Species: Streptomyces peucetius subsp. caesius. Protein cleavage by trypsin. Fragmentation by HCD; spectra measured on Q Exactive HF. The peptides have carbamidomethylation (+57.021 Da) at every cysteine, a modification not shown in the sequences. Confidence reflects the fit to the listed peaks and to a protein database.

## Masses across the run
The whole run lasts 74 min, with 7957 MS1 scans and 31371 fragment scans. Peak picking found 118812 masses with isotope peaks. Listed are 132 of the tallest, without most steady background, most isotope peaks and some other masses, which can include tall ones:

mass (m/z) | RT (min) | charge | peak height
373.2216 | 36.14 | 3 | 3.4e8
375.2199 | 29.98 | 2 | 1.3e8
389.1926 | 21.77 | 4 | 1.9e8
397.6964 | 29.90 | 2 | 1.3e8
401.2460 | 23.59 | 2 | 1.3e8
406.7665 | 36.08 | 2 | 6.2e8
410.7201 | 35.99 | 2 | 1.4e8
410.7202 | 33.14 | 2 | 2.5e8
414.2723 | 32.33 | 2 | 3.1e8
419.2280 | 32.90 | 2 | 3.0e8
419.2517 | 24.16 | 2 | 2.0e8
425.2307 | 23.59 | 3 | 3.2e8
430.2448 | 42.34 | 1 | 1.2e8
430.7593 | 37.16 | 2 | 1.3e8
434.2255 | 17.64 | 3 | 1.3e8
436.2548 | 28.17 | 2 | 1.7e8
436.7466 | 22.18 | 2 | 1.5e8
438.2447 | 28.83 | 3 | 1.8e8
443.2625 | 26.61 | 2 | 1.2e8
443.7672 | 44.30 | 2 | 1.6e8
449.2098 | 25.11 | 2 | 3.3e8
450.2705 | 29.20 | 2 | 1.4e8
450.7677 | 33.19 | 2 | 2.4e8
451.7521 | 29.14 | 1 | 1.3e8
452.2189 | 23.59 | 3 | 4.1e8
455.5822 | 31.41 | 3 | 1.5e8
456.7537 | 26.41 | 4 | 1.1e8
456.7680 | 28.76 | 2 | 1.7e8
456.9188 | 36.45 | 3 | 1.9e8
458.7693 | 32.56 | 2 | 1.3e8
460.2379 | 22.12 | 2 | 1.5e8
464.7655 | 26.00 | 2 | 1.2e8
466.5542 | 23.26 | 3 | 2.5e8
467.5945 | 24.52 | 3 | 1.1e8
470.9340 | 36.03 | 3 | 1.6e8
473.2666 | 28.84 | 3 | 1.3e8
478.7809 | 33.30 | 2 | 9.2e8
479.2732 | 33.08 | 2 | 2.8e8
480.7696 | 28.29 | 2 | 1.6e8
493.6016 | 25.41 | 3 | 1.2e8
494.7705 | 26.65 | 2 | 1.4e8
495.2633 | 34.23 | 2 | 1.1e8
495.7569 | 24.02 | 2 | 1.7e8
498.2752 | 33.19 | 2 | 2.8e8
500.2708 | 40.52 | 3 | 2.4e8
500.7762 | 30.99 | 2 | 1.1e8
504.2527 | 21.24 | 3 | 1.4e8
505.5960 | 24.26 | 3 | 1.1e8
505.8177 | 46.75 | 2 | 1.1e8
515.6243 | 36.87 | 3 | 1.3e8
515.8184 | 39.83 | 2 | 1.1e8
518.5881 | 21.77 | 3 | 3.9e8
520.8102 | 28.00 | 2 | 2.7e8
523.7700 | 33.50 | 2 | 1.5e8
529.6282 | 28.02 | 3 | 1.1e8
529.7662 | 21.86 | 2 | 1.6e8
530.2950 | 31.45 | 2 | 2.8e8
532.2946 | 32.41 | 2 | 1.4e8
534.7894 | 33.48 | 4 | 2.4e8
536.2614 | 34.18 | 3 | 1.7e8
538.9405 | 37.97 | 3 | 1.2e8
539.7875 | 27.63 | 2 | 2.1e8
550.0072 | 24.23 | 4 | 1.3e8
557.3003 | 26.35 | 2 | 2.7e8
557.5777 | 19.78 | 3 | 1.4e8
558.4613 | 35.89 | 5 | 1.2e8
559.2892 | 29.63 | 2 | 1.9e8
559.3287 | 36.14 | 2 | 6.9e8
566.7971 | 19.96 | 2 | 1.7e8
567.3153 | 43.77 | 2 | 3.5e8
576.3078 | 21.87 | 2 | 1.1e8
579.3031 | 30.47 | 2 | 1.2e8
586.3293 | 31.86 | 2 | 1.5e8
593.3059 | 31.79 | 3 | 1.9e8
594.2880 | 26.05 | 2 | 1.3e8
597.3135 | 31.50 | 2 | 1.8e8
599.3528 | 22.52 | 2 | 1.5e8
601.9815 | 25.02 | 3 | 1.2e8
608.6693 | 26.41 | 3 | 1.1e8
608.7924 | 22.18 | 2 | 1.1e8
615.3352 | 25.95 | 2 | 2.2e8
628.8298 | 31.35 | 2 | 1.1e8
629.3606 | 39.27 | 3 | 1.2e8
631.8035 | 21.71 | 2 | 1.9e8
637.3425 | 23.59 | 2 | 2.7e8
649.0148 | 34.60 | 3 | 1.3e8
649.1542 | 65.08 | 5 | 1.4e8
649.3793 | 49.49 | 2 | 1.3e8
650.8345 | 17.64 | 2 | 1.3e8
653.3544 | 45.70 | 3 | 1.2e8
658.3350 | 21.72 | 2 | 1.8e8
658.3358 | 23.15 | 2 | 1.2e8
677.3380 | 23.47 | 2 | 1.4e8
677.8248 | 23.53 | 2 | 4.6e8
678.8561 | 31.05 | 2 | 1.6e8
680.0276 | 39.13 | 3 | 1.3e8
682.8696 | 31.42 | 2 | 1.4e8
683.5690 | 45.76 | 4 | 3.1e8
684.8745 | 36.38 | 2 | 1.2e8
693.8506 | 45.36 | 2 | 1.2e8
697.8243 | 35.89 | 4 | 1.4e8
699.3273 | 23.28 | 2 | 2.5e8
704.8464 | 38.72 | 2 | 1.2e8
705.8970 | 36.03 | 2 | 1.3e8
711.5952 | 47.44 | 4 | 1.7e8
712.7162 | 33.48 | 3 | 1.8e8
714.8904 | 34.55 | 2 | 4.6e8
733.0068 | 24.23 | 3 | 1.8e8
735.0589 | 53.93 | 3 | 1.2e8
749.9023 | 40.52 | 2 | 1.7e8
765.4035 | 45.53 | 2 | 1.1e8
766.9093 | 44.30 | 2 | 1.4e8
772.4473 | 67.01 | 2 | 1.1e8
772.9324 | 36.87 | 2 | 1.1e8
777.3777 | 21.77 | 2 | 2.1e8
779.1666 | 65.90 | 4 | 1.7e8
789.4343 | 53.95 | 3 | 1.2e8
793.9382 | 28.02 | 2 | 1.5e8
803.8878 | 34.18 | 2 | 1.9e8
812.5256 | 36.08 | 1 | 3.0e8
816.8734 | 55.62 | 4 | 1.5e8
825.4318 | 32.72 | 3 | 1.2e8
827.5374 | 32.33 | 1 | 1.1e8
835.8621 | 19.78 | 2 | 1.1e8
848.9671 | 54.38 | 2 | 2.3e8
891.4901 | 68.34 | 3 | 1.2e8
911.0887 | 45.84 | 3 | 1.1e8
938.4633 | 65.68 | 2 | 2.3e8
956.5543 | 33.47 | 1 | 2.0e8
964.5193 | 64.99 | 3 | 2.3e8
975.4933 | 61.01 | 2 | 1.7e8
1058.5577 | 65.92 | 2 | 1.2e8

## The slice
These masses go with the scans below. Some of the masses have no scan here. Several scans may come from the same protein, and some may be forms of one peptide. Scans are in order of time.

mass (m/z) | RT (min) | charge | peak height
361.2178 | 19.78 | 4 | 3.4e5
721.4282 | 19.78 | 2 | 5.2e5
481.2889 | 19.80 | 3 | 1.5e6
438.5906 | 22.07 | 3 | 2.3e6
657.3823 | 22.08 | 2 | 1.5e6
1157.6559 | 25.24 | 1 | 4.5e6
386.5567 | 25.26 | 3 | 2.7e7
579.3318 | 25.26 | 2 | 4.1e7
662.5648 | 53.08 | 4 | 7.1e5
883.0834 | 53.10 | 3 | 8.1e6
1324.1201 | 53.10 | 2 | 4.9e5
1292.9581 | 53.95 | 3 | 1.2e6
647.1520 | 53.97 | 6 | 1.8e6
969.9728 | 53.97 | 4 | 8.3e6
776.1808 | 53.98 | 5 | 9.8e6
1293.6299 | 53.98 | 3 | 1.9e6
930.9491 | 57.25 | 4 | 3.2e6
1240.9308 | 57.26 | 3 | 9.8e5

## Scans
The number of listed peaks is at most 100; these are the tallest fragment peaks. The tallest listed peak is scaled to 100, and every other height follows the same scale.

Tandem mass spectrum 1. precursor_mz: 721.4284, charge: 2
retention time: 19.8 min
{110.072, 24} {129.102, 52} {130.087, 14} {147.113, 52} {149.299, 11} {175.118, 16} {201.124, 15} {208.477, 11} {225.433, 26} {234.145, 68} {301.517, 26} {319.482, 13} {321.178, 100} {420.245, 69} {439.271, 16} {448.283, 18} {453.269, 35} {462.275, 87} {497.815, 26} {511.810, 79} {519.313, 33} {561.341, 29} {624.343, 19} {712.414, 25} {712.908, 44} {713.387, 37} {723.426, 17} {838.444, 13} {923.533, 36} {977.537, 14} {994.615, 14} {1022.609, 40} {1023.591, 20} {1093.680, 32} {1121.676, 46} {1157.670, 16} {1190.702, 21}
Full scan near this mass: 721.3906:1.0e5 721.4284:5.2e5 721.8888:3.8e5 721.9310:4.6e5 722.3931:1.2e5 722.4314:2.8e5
Ranking: {"KRTSHITVVVSSK": "near certain"}
Explained peaks: 147.113 [y1]; 234.145 [y2]; 321.178 [y3]; 420.245 [y4]; 519.313 [y5]; 723.426 [b6]; 923.533 [b8]; 462.275 [b8++]; 1022.609 [b9]; 511.810 [b9++]; 1121.676 [b10]; 561.341 [b10++]; 129.102 [y1-H2O]; 130.087 [y1-NH3]; 453.269 [b8-H2O++]; 1190.702 [b11-H2O]; 994.615 [a9]; 1093.680 [a10]; 712.414 [p-H2O++]; 712.908 [p-NH3++]; 201.124 [int. TV]; 110.072 [immonium H]

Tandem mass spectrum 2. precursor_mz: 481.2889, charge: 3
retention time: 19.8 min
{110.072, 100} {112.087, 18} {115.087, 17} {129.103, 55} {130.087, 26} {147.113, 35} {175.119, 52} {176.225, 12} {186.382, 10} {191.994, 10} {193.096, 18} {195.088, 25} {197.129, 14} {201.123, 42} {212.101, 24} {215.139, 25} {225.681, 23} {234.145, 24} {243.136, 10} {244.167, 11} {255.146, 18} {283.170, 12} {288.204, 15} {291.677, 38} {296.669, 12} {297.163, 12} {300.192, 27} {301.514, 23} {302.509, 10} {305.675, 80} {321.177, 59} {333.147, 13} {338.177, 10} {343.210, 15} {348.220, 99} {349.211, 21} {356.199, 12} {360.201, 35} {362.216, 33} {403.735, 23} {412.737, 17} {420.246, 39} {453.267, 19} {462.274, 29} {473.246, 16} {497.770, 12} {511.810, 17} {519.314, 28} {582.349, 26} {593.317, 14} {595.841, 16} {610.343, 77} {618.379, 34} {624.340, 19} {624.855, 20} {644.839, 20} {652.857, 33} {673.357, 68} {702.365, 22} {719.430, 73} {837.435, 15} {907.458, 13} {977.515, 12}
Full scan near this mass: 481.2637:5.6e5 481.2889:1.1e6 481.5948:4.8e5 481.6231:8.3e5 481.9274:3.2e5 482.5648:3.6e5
Same neutral mass as scan 1, at another charge and at about the same time. Shared peaks include that scan's b8++, b9++, y1, y2, y3, y4 and y5.
Ranking: {"KRTSHITVVVSSK": "near certain"}
Explained peaks: 147.113 [y1]; 234.145 [y2]; 321.177 [y3]; 420.246 [y4]; 519.314 [y5]; 618.379 [y6]; 719.430 [y7]; 610.343 [b5]; 305.675 [b5++]; 362.216 [b6++]; 412.737 [b7++]; 462.274 [b8++]; 511.810 [b9++]; 129.103 [y1-H2O]; 130.087 [y1-NH3]; 593.317 [b5-NH3]; 296.669 [b5-H2O++]; 297.163 [b5-NH3++]; 403.735 [b7-H2O++]; 453.267 [b8-H2O++]; 582.349 [a5]; 197.129 [int. IT-H2O]; 201.123 [int. TV]; 215.139 [int. IT]; 300.192 [int. TVV]; 110.072 [immonium H]; 112.087 [immonium R-NH3]

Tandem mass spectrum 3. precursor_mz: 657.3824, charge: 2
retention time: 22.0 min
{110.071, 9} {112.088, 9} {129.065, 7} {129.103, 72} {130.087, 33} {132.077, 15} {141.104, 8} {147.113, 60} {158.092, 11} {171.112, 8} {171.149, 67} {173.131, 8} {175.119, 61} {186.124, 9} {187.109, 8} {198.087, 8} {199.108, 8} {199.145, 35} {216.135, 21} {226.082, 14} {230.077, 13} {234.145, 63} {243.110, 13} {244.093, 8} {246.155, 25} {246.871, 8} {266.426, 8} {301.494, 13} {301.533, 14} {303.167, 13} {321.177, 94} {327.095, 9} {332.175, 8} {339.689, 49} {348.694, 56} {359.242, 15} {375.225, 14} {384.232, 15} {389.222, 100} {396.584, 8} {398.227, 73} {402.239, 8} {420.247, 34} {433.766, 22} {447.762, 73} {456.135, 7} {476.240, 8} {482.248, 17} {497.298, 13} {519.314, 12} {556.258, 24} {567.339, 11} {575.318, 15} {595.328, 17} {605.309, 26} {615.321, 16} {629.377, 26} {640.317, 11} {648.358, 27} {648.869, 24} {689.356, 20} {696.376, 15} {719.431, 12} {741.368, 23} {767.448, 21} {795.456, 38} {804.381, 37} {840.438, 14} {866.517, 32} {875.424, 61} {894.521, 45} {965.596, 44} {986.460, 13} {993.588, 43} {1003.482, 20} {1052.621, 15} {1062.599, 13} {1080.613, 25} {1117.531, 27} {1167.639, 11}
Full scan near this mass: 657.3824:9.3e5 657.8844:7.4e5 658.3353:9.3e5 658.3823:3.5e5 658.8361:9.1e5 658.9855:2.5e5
Compared with scan 1, this peptide measures about 128.09 Da lighter. Recurring here: scan 1's y1, y2, y3, y4 and y5. Moved by the same mass, divided by the ion's charge: scan 1's b6 to 595.328 (b5 here), b8 to 795.456 (b7 here), b8++ to 398.227 (b7++ here), b9 to 894.521 (b8 here), b9++ to 447.762 (b8++ here).
Ranking: {"RTSHITVVVSSK": "near certain"}
Explained peaks: 147.113 [y1]; 234.145 [y2]; 321.177 [y3]; 420.247 [y4]; 519.314 [y5]; 719.431 [y7]; 482.248 [b4]; 595.328 [b5]; 696.376 [b6]; 348.694 [b6++]; 795.456 [b7]; 398.227 [b7++]; 894.521 [b8]; 447.762 [b8++]; 993.588 [b9]; 497.298 [b9++]; 1080.613 [b10]; 1167.639 [b11]; 129.103 [y1-H2O]; 130.087 [y1-NH3]; 216.135 [y2-H2O]; 303.167 [y3-H2O]; 402.239 [y4-H2O]; 339.689 [b6-H2O++]; 389.222 [b7-H2O++]; 1062.599 [b10-H2O]; 575.318 [b11-H2O++]; 567.339 [a5]; 767.448 [a7]; 866.517 [a8]; 965.596 [a9]; 1052.621 [a10]; 648.869 [p-NH3++]; 187.109 [int. VS]; 110.071 [immonium H]; 112.088 [immonium R-NH3]
Another precursor seems to contribute: VVNQADNSELAR [z=2] - 175.119 [y1]; 199.145 [b2]; 246.155 [y2]; 359.242 [y3]; 689.356 [y6]; 804.381 [y7]; 875.424 [y8]; 1003.482 [y9]; 1117.531 [y10]

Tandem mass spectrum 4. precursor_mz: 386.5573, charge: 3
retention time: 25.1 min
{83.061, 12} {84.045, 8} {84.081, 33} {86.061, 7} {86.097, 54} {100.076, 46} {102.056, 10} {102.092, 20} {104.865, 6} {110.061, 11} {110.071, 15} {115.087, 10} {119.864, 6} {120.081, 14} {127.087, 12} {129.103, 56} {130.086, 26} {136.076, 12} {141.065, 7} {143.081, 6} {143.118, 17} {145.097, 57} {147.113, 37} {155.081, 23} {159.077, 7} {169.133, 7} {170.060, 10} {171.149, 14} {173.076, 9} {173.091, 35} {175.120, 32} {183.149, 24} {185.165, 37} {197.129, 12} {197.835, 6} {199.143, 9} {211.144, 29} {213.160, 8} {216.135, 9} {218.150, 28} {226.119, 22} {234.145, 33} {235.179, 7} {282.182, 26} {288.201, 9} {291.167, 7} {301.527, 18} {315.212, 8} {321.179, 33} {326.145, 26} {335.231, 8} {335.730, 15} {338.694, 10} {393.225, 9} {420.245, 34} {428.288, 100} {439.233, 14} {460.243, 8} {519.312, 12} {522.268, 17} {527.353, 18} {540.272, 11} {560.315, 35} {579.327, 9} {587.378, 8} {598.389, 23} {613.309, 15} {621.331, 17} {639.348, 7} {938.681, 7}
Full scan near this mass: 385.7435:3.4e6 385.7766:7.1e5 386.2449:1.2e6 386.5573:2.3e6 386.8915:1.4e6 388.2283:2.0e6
Compared with scan 3, this peptide measures about 156.10 Da lighter. The peaks in common include that scan's y1, y2, y3, y4 and y5. Moved by the same mass: scan 3's b4 to 326.145 (b3 here), b5 to 439.233 (b4 here), b6 to 540.272 (b5 here), b7 to 639.348 (b6 here).
Ranking: {"TSHITVVVSSK": "near certain"}
Explained peaks: 147.113 [y1]; 234.145 [y2]; 321.179 [y3]; 420.245 [y4]; 519.312 [y5]; 326.145 [b3]; 439.233 [b4]; 540.272 [b5]; 639.348 [b6]; 129.103 [y1-H2O]; 130.086 [y1-NH3]; 216.135 [y2-H2O]; 522.268 [b5-H2O]; 621.331 [b6-H2O]; 579.327 [p++]; 84.081 [immonium K-NH3]; 86.097 [immonium L/I]; 110.071 [immonium H]

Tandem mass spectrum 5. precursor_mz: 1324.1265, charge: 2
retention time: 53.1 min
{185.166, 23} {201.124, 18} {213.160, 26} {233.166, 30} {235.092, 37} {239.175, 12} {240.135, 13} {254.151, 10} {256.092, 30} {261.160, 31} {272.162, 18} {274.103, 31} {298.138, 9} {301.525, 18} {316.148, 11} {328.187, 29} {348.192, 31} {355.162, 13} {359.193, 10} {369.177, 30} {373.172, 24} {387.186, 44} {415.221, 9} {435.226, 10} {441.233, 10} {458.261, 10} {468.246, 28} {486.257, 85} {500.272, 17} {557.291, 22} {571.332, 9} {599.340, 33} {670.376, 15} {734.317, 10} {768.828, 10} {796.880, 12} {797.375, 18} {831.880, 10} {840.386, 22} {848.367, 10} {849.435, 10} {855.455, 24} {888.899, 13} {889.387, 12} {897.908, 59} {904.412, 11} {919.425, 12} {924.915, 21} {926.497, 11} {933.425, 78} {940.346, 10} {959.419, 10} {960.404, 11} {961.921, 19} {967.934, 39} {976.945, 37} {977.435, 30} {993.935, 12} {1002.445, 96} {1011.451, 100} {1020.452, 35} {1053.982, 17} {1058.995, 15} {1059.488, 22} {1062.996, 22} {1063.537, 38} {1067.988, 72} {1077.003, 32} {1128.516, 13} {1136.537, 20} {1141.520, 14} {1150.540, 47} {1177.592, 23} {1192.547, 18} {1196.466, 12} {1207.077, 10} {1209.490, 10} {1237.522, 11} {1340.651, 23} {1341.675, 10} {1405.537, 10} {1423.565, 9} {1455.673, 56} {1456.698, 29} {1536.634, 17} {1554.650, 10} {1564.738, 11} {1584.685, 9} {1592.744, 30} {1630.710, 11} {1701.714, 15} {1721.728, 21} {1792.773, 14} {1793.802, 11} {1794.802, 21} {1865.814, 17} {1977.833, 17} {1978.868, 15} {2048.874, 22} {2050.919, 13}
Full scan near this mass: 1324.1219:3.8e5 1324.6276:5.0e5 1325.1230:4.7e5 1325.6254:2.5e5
Ranking: {"VLDSAIANAAHNYDHSDASSLFISE": "near certain"}
Explained peaks: 235.092 [y2]; 1192.547 [y11]; 1584.685 [y14]; 1721.728 [y15]; 1792.773 [y16]; 1977.833 [y18]; 2048.874 [y19]; 213.160 [b2]; 328.187 [b3]; 415.221 [b4]; 486.257 [b5]; 599.340 [b6]; 670.376 [b7]; 855.455 [b9]; 926.497 [b10]; 1063.537 [b11]; 1177.592 [b12]; 1340.651 [b13]; 1455.673 [b14]; 1592.744 [b15]; 796.880 [b15++]; 840.386 [b16++]; 1794.802 [b17]; 897.908 [b17++]; 1865.814 [b18]; 933.425 [b18++]; 976.945 [b19++]; 1020.452 [b20++]; 1077.003 [b21++]; 1150.540 [b22++]; 1207.077 [b23++]; 468.246 [b5-H2O]; 831.880 [b16-NH3++]; 888.899 [b17-H2O++]; 889.387 [b17-NH3++]; 924.915 [b18-NH3++]; 967.934 [b19-H2O++]; 1011.451 [b20-H2O++]; 1067.988 [b21-H2O++]; 1141.520 [b22-H2O++]; 185.166 [a2]; 458.261 [a5]; 201.124 [int. SL]; 233.166 [int. LF-CO]; 254.151 [int. SAI-H2O]; 256.092 [int. DSA-H2O]; 261.160 [int. LF]; 272.162 [int. SAI]; 274.103 [int. DSA]; 298.138 [int. LDS-H2O]; 316.148 [int. LDS]; 348.192 [int. SLF]; 359.193 [int. ASSL]; 387.186 [int. LDSA]; 435.226 [int. SSLF]; 797.375 [b15++ M+1]

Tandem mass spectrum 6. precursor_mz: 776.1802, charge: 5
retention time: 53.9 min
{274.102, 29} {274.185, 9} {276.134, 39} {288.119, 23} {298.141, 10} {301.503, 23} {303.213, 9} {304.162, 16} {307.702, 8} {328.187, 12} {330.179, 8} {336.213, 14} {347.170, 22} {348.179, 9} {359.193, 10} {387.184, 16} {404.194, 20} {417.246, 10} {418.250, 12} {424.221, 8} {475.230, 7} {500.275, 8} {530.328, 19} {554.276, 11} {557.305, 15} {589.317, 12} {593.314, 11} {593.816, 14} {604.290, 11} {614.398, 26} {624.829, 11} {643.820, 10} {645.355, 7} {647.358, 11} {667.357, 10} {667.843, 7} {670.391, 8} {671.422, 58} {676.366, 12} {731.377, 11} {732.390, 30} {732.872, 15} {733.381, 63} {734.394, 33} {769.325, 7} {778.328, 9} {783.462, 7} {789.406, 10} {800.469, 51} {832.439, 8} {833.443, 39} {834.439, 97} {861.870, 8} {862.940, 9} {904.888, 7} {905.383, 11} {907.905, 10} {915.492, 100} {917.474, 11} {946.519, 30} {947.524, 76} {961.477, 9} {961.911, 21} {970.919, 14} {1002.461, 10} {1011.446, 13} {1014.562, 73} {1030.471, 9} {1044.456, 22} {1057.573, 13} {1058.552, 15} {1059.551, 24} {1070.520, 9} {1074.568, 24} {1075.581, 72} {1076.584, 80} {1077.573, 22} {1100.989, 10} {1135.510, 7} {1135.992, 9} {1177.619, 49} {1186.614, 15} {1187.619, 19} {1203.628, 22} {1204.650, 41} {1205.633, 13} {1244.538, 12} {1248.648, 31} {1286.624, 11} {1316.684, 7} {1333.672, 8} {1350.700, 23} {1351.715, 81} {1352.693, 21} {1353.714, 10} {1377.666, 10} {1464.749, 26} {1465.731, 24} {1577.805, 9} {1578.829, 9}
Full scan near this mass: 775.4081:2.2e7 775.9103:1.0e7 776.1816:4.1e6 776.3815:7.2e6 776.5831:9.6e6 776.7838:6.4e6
Ranking: {"VLDSAIANAAHNYDHSDASSLFISEAYVDEGPTLKR": "very likely"}
Explained peaks: 303.213 [y2]; 614.398 [y5]; 307.702 [y5++]; 671.422 [y6]; 336.213 [y6++]; 800.469 [y7]; 915.492 [y8]; 1014.562 [y9]; 589.317 [y10++]; 1248.648 [y11]; 624.829 [y11++]; 1464.749 [y13]; 732.872 [y13++]; 1577.805 [y14]; 789.406 [y14++]; 862.940 [y15++]; 733.381 [y20+++]; 328.187 [b3]; 1177.619 [b12]; 1011.446 [b20-H2O++]; 274.102 [int. DSA]; 288.119 [int. SEA]; 359.193 [int. ASSL]
Another precursor seems to contribute: AQFQQLTSDLLER [z=2] - 304.162 [y2]; 347.170 [b3]; 417.246 [y3]; 475.230 [b4]; 530.328 [y4]; 645.355 [y5]; 732.390 [y6]; 833.443 [y7]; 946.519 [y8]

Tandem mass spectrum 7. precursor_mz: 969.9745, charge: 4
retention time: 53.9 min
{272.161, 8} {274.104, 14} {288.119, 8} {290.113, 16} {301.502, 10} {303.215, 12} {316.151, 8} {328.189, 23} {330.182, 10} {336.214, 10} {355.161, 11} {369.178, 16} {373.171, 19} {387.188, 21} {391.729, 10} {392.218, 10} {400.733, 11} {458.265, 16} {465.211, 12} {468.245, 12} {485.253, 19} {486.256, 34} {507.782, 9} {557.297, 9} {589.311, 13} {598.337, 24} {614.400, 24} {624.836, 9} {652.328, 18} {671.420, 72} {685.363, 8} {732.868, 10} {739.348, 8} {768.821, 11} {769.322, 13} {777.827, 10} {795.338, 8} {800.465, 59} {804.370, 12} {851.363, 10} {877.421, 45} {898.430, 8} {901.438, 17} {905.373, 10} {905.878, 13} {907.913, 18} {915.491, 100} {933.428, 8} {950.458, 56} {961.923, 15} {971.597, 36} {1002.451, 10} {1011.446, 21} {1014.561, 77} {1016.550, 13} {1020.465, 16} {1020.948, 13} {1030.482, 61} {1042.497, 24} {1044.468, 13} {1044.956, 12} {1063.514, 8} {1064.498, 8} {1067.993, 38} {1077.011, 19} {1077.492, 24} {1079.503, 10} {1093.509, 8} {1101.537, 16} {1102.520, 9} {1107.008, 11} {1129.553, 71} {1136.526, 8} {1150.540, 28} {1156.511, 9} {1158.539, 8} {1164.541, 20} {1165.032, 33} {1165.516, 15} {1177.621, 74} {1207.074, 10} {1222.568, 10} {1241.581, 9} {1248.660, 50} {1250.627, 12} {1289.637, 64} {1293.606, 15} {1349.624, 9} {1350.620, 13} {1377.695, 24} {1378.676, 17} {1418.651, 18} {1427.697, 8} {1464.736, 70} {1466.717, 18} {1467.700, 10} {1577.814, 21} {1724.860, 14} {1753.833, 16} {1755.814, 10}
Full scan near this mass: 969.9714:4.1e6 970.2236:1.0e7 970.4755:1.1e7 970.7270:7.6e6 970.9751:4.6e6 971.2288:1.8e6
The same neutral mass as scan 6, in a different charge state and at about the same time. The peaks in common include scan 6's y7, y8, y9, y11, y11++, y13, y13++ and y14.
Ranking: {"VLDSAIANAAHNYDHSDASSLFISEAYVDEGPTLKR": "near certain"}
Explained peaks: 303.215 [y2]; 614.400 [y5]; 671.420 [y6]; 336.214 [y6++]; 800.465 [y7]; 400.733 [y7++]; 915.491 [y8]; 1014.561 [y9]; 507.782 [y9++]; 1177.621 [y10]; 1248.660 [y11]; 624.836 [y11++]; 1377.695 [y12]; 1464.736 [y13]; 732.868 [y13++]; 1577.814 [y14]; 1724.860 [y15]; 1093.509 [y30+++]; 328.189 [b3]; 486.256 [b5]; 589.311 [b12++]; 933.428 [b18++]; 1020.465 [b20++]; 1077.011 [b21++]; 1150.540 [b22++]; 1207.074 [b23++]; 1350.620 [b26++]; 391.729 [y7-H2O++]; 392.218 [y7-NH3++]; 1467.700 [y26-NH3++]; 468.245 [b5-H2O]; 1011.446 [b20-H2O++]; 1067.993 [b21-H2O++]; 1241.581 [b24-H2O++]; 458.265 [a5]; 272.161 [int. SAI]; 274.104 [int. DSA]; 288.119 [int. SEA]; 316.151 [int. LDS]; 387.188 [int. LDSA]

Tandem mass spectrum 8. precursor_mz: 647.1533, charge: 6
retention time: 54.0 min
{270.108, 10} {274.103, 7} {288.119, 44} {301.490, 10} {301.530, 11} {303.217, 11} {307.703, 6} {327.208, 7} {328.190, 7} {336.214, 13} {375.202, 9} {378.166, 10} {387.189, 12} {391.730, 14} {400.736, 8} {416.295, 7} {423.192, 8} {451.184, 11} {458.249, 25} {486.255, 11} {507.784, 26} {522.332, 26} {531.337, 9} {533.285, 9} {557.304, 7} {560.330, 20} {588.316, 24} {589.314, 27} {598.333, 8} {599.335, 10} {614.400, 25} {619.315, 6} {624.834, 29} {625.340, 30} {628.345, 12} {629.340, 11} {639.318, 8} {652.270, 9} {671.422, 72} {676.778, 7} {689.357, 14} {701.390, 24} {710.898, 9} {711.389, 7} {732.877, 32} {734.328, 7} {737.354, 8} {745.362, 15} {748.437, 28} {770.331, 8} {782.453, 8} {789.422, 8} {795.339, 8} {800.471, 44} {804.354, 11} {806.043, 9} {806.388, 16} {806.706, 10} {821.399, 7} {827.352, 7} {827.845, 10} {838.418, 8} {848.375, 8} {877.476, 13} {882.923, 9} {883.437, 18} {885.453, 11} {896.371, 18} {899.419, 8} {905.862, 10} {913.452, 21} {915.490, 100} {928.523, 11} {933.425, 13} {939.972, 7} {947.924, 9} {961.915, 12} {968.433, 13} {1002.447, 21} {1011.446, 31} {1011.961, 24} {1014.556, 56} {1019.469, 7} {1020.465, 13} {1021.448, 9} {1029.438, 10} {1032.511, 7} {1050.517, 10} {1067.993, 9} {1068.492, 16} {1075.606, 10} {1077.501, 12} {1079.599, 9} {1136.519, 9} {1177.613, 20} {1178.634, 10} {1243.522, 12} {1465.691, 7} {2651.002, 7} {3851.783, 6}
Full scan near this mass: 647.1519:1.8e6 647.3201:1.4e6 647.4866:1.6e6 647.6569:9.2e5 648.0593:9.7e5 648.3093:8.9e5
Ranking: {"VLDSAIANAAHNYDHSDASSLFISEAYVDEGPTLKR picked at isotope +1": "near certain"}
Explained peaks: 303.217 [y2]; 416.295 [y3]; 614.400 [y5]; 307.703 [y5++]; 671.422 [y6]; 336.214 [y6++]; 800.471 [y7]; 400.736 [y7++]; 915.490 [y8]; 458.249 [y8++]; 1014.556 [y9]; 507.784 [y9++]; 589.314 [y10++]; 624.834 [y11++]; 689.357 [y12++]; 732.877 [y13++]; 789.422 [y14++]; 328.190 [b3]; 486.255 [b5]; 599.335 [b6]; 1177.613 [b12]; 933.425 [b18++]; 1020.465 [b20++]; 327.208 [y6-H2O++]; 782.453 [y7-H2O]; 391.730 [y7-H2O++]; 838.418 [b9-NH3]; 968.433 [b19-NH3++]; 1011.446 [b20-H2O++]; 1011.961 [b20-NH3++]; 1067.993 [b21-H2O++]; 1068.492 [b21-NH3++]; 270.108 [int. SEA-H2O]; 274.103 [int. DSA]; 288.119 [int. SEA]; 378.166 [int. YVD]; 387.189 [int. LDSA]; 451.184 [int. SEAY]; 625.340 [y11++ M+1]

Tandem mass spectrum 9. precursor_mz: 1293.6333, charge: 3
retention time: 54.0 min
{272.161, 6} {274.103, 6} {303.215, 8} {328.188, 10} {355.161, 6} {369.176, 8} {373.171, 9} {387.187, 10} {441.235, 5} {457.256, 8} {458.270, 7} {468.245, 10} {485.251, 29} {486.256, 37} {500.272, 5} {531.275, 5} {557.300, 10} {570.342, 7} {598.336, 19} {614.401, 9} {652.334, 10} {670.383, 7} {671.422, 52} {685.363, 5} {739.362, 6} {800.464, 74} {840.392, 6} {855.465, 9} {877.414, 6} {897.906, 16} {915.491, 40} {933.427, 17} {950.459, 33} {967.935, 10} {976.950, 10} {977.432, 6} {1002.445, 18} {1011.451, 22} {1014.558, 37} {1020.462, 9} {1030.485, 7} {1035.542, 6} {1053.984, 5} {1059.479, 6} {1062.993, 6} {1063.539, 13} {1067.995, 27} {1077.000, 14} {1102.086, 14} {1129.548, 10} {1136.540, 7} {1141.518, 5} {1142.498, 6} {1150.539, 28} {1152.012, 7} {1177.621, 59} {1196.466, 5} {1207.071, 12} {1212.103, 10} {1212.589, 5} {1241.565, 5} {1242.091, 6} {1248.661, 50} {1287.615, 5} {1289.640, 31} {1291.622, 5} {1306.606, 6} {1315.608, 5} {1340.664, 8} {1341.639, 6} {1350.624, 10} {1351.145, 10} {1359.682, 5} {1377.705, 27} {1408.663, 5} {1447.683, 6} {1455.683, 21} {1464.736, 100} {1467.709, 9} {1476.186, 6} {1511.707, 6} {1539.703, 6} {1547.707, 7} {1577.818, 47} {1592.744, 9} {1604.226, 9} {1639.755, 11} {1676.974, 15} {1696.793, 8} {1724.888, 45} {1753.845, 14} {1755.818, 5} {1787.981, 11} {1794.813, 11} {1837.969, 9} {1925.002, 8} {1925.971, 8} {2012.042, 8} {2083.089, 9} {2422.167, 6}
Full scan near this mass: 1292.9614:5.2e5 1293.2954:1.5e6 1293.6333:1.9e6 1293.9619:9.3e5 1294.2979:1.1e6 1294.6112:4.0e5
Ranking: {"VLDSAIANAAHNYDHSDASSLFISEAYVDEGPTLKR picked at isotope +2": "near certain"}
Explained peaks: 303.215 [y2]; 614.401 [y5]; 671.422 [y6]; 800.464 [y7]; 915.491 [y8]; 1014.558 [y9]; 1177.621 [y10]; 1248.661 [y11]; 1377.705 [y12]; 1464.736 [y13]; 1577.818 [y14]; 1724.888 [y15]; 1837.969 [y16]; 1925.002 [y17]; 2012.042 [y18]; 2083.089 [y19]; 2422.167 [y22]; 1476.186 [y26++]; 1511.707 [y27++]; 1639.755 [y30++]; 328.188 [b3]; 486.256 [b5]; 670.383 [b7]; 855.465 [b9]; 1063.539 [b11]; 1340.664 [b13]; 1455.683 [b14]; 1592.744 [b15]; 840.392 [b16++]; 1794.813 [b17]; 897.906 [b17++]; 933.427 [b18++]; 976.950 [b19++]; 1020.462 [b20++]; 1077.000 [b21++]; 1150.539 [b22++]; 1207.071 [b23++]; 1350.624 [b26++]; 1359.682 [y12-H2O]; 468.245 [b5-H2O]; 967.935 [b19-H2O++]; 1011.451 [b20-H2O++]; 1067.995 [b21-H2O++]; 1141.518 [b22-H2O++]; 1242.091 [b24-NH3++]; 1306.606 [b25-NH3++]; 1341.639 [b26-H2O++]; 272.161 [int. SAI]; 274.103 [int. DSA]; 387.187 [int. LDSA]

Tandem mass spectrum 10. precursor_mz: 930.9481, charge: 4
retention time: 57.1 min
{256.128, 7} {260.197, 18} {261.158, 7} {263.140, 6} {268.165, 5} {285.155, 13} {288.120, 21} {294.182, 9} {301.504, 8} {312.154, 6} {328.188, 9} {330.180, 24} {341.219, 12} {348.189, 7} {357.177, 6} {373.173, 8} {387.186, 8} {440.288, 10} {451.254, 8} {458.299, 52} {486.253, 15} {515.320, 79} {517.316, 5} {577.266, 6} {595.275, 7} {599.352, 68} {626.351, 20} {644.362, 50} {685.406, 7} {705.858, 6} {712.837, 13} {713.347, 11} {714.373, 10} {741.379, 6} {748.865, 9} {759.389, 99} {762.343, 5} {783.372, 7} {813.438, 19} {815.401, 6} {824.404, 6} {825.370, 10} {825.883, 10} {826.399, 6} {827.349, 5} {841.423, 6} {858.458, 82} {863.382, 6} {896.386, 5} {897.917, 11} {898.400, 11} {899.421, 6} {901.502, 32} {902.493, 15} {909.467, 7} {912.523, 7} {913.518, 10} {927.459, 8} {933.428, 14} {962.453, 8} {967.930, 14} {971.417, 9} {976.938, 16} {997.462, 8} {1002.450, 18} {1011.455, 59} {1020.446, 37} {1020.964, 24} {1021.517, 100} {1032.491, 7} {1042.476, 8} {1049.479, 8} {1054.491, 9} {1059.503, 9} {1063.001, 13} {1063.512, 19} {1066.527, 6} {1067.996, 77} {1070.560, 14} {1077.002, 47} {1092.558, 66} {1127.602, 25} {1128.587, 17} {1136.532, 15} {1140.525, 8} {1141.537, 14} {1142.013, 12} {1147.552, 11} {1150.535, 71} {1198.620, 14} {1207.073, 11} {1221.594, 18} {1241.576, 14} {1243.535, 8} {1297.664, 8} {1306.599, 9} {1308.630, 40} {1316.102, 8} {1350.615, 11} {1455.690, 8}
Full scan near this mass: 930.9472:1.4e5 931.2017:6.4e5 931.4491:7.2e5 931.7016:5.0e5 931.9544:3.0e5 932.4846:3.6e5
Compared with scan 6, the neutral mass is about 156.10 Da lighter. The peaks in common include that scan's b3. Moved by the same mass: scan 6's y5 to 458.299 (y4 here), y6 to 515.320 (y5 here), y7 to 644.362 (y6 here), y8 to 759.389 (y7 here), y9 to 858.458 (y8 here).
Ranking: {"VLDSAIANAAHNYDHSDASSLFISEAYVDEGPTLK": "near certain"}
Explained peaks: 260.197 [y2]; 458.299 [y4]; 515.320 [y5]; 644.362 [y6]; 759.389 [y7]; 858.458 [y8]; 1021.517 [y9]; 1092.558 [y10]; 1221.594 [y11]; 1308.630 [y12]; 328.188 [b3]; 486.253 [b5]; 1455.690 [b14]; 897.917 [b17++]; 933.428 [b18++]; 976.938 [b19++]; 1020.446 [b20++]; 1077.002 [b21++]; 1150.535 [b22++]; 1207.073 [b23++]; 1350.615 [b26++]; 440.288 [y4-H2O]; 626.351 [y6-H2O]; 741.379 [y7-H2O]; 909.467 [b10-NH3]; 967.930 [b19-H2O++]; 1011.455 [b20-H2O++]; 1067.996 [b21-H2O++]; 1141.537 [b22-H2O++]; 1142.013 [b22-NH3++]; 1241.576 [b24-H2O++]; 1306.599 [b25-NH3++]; 256.128 [int. GPT]; 261.158 [int. LF]; 263.140 [int. YV]; 288.120 [int. SEA]; 387.186 [int. LDSA]

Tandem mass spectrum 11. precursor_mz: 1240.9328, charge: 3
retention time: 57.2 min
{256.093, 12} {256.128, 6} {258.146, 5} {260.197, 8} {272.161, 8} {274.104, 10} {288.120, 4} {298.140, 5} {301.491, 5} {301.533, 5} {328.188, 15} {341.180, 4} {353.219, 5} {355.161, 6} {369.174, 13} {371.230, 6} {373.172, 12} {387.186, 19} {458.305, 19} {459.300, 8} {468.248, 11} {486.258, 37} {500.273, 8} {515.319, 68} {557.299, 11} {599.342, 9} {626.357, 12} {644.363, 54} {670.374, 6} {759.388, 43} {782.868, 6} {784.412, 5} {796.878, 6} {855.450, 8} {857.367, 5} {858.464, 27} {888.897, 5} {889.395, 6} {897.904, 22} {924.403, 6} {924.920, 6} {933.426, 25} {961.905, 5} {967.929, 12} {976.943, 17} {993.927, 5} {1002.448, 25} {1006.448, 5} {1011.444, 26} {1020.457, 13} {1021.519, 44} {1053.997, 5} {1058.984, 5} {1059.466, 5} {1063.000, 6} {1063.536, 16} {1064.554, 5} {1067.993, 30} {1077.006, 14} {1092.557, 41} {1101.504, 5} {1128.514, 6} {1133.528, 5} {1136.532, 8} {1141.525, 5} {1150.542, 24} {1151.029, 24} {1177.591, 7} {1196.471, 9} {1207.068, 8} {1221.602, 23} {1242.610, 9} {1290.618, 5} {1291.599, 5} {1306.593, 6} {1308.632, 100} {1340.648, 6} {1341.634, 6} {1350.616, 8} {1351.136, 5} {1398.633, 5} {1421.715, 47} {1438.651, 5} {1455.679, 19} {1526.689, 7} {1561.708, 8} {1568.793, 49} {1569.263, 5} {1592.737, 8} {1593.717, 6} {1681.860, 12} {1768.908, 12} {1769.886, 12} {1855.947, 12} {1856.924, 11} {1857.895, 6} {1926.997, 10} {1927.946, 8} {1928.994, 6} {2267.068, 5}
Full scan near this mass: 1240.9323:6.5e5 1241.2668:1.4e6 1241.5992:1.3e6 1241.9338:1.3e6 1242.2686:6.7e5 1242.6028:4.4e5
Same neutral mass as scan 10, in a different charge state and at about the same time. Shared peaks include that scan's y5, y6, y7, y8, y9, y10, y11 and y12.
Ranking: {"VLDSAIANAAHNYDHSDASSLFISEAYVDEGPTLK": "near certain"}
Explained peaks: 260.197 [y2]; 458.305 [y4]; 515.319 [y5]; 644.363 [y6]; 759.388 [y7]; 858.464 [y8]; 1021.519 [y9]; 1092.557 [y10]; 1221.602 [y11]; 1308.632 [y12]; 1421.715 [y13]; 1568.793 [y14]; 1681.860 [y15]; 1768.908 [y16]; 1855.947 [y17]; 1926.997 [y18]; 1133.528 [y21++]; 1561.708 [y29++]; 328.188 [b3]; 486.258 [b5]; 599.342 [b6]; 670.374 [b7]; 784.412 [b8]; 855.450 [b9]; 1063.536 [b11]; 1177.591 [b12]; 1340.648 [b13]; 1455.679 [b14]; 1592.737 [b15]; 796.878 [b15++]; 897.904 [b17++]; 933.426 [b18++]; 976.943 [b19++]; 1020.457 [b20++]; 1077.006 [b21++]; 1150.542 [b22++]; 1207.068 [b23++]; 1350.616 [b26++]; 626.357 [y6-H2O]; 1290.618 [y12-H2O]; 1291.599 [y12-NH3]; 468.248 [b5-H2O]; 1438.651 [b14-NH3]; 888.897 [b17-H2O++]; 889.395 [b17-NH3++]; 924.403 [b18-H2O++]; 924.920 [b18-NH3++]; 967.929 [b19-H2O++]; 1011.444 [b20-H2O++]; 1067.993 [b21-H2O++]; 1141.525 [b22-H2O++]; 1306.593 [b25-NH3++]; 1341.634 [b26-H2O++]; 256.093 [int. DSA-H2O]; 256.128 [int. GPT]; 272.161 [int. SAI]; 274.104 [int. DSA]; 288.120 [int. SEA]; 387.186 [int. LDSA]

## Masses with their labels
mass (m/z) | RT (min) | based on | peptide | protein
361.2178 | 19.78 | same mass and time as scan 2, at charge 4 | KRTSHITVVVSSK | rplV
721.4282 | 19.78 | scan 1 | KRTSHITVVVSSK | rplV
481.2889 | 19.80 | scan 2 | KRTSHITVVVSSK | rplV
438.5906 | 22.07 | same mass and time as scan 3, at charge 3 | RTSHITVVVSSK | rplV
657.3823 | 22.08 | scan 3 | RTSHITVVVSSK | rplV
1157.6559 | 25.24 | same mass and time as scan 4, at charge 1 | TSHITVVVSSK | rplV
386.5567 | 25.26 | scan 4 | TSHITVVVSSK | rplV
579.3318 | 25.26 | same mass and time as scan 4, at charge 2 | TSHITVVVSSK | rplV
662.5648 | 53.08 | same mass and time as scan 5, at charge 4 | VLDSAIANAAHNYDHSDASSLFISE | rplV
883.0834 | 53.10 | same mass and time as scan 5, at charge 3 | VLDSAIANAAHNYDHSDASSLFISE | rplV
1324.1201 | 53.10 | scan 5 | VLDSAIANAAHNYDHSDASSLFISE | rplV
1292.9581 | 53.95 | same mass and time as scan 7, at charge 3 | VLDSAIANAAHNYDHSDASSLFISEAYVDEGPTLKR | rplV
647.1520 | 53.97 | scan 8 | VLDSAIANAAHNYDHSDASSLFISEAYVDEGPTLKR picked at isotope +1 | rplV
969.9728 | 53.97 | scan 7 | VLDSAIANAAHNYDHSDASSLFISEAYVDEGPTLKR | rplV
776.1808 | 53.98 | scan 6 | VLDSAIANAAHNYDHSDASSLFISEAYVDEGPTLKR | rplV
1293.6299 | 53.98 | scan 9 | VLDSAIANAAHNYDHSDASSLFISEAYVDEGPTLKR picked at isotope +2 | rplV
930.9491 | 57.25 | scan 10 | VLDSAIANAAHNYDHSDASSLFISEAYVDEGPTLK | rplV
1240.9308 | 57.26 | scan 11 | VLDSAIANAAHNYDHSDASSLFISEAYVDEGPTLK | rplV

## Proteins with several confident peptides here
- Scans 1, 2, 3, 4, 5, 6, 7, 8, 9, 10 and 11: 6 peptides of Large ribosomal subunit protein uL22 (rplV, A0ABY6IHZ5). These scans cover residues 50-85 and 99-111 of its 115 residues.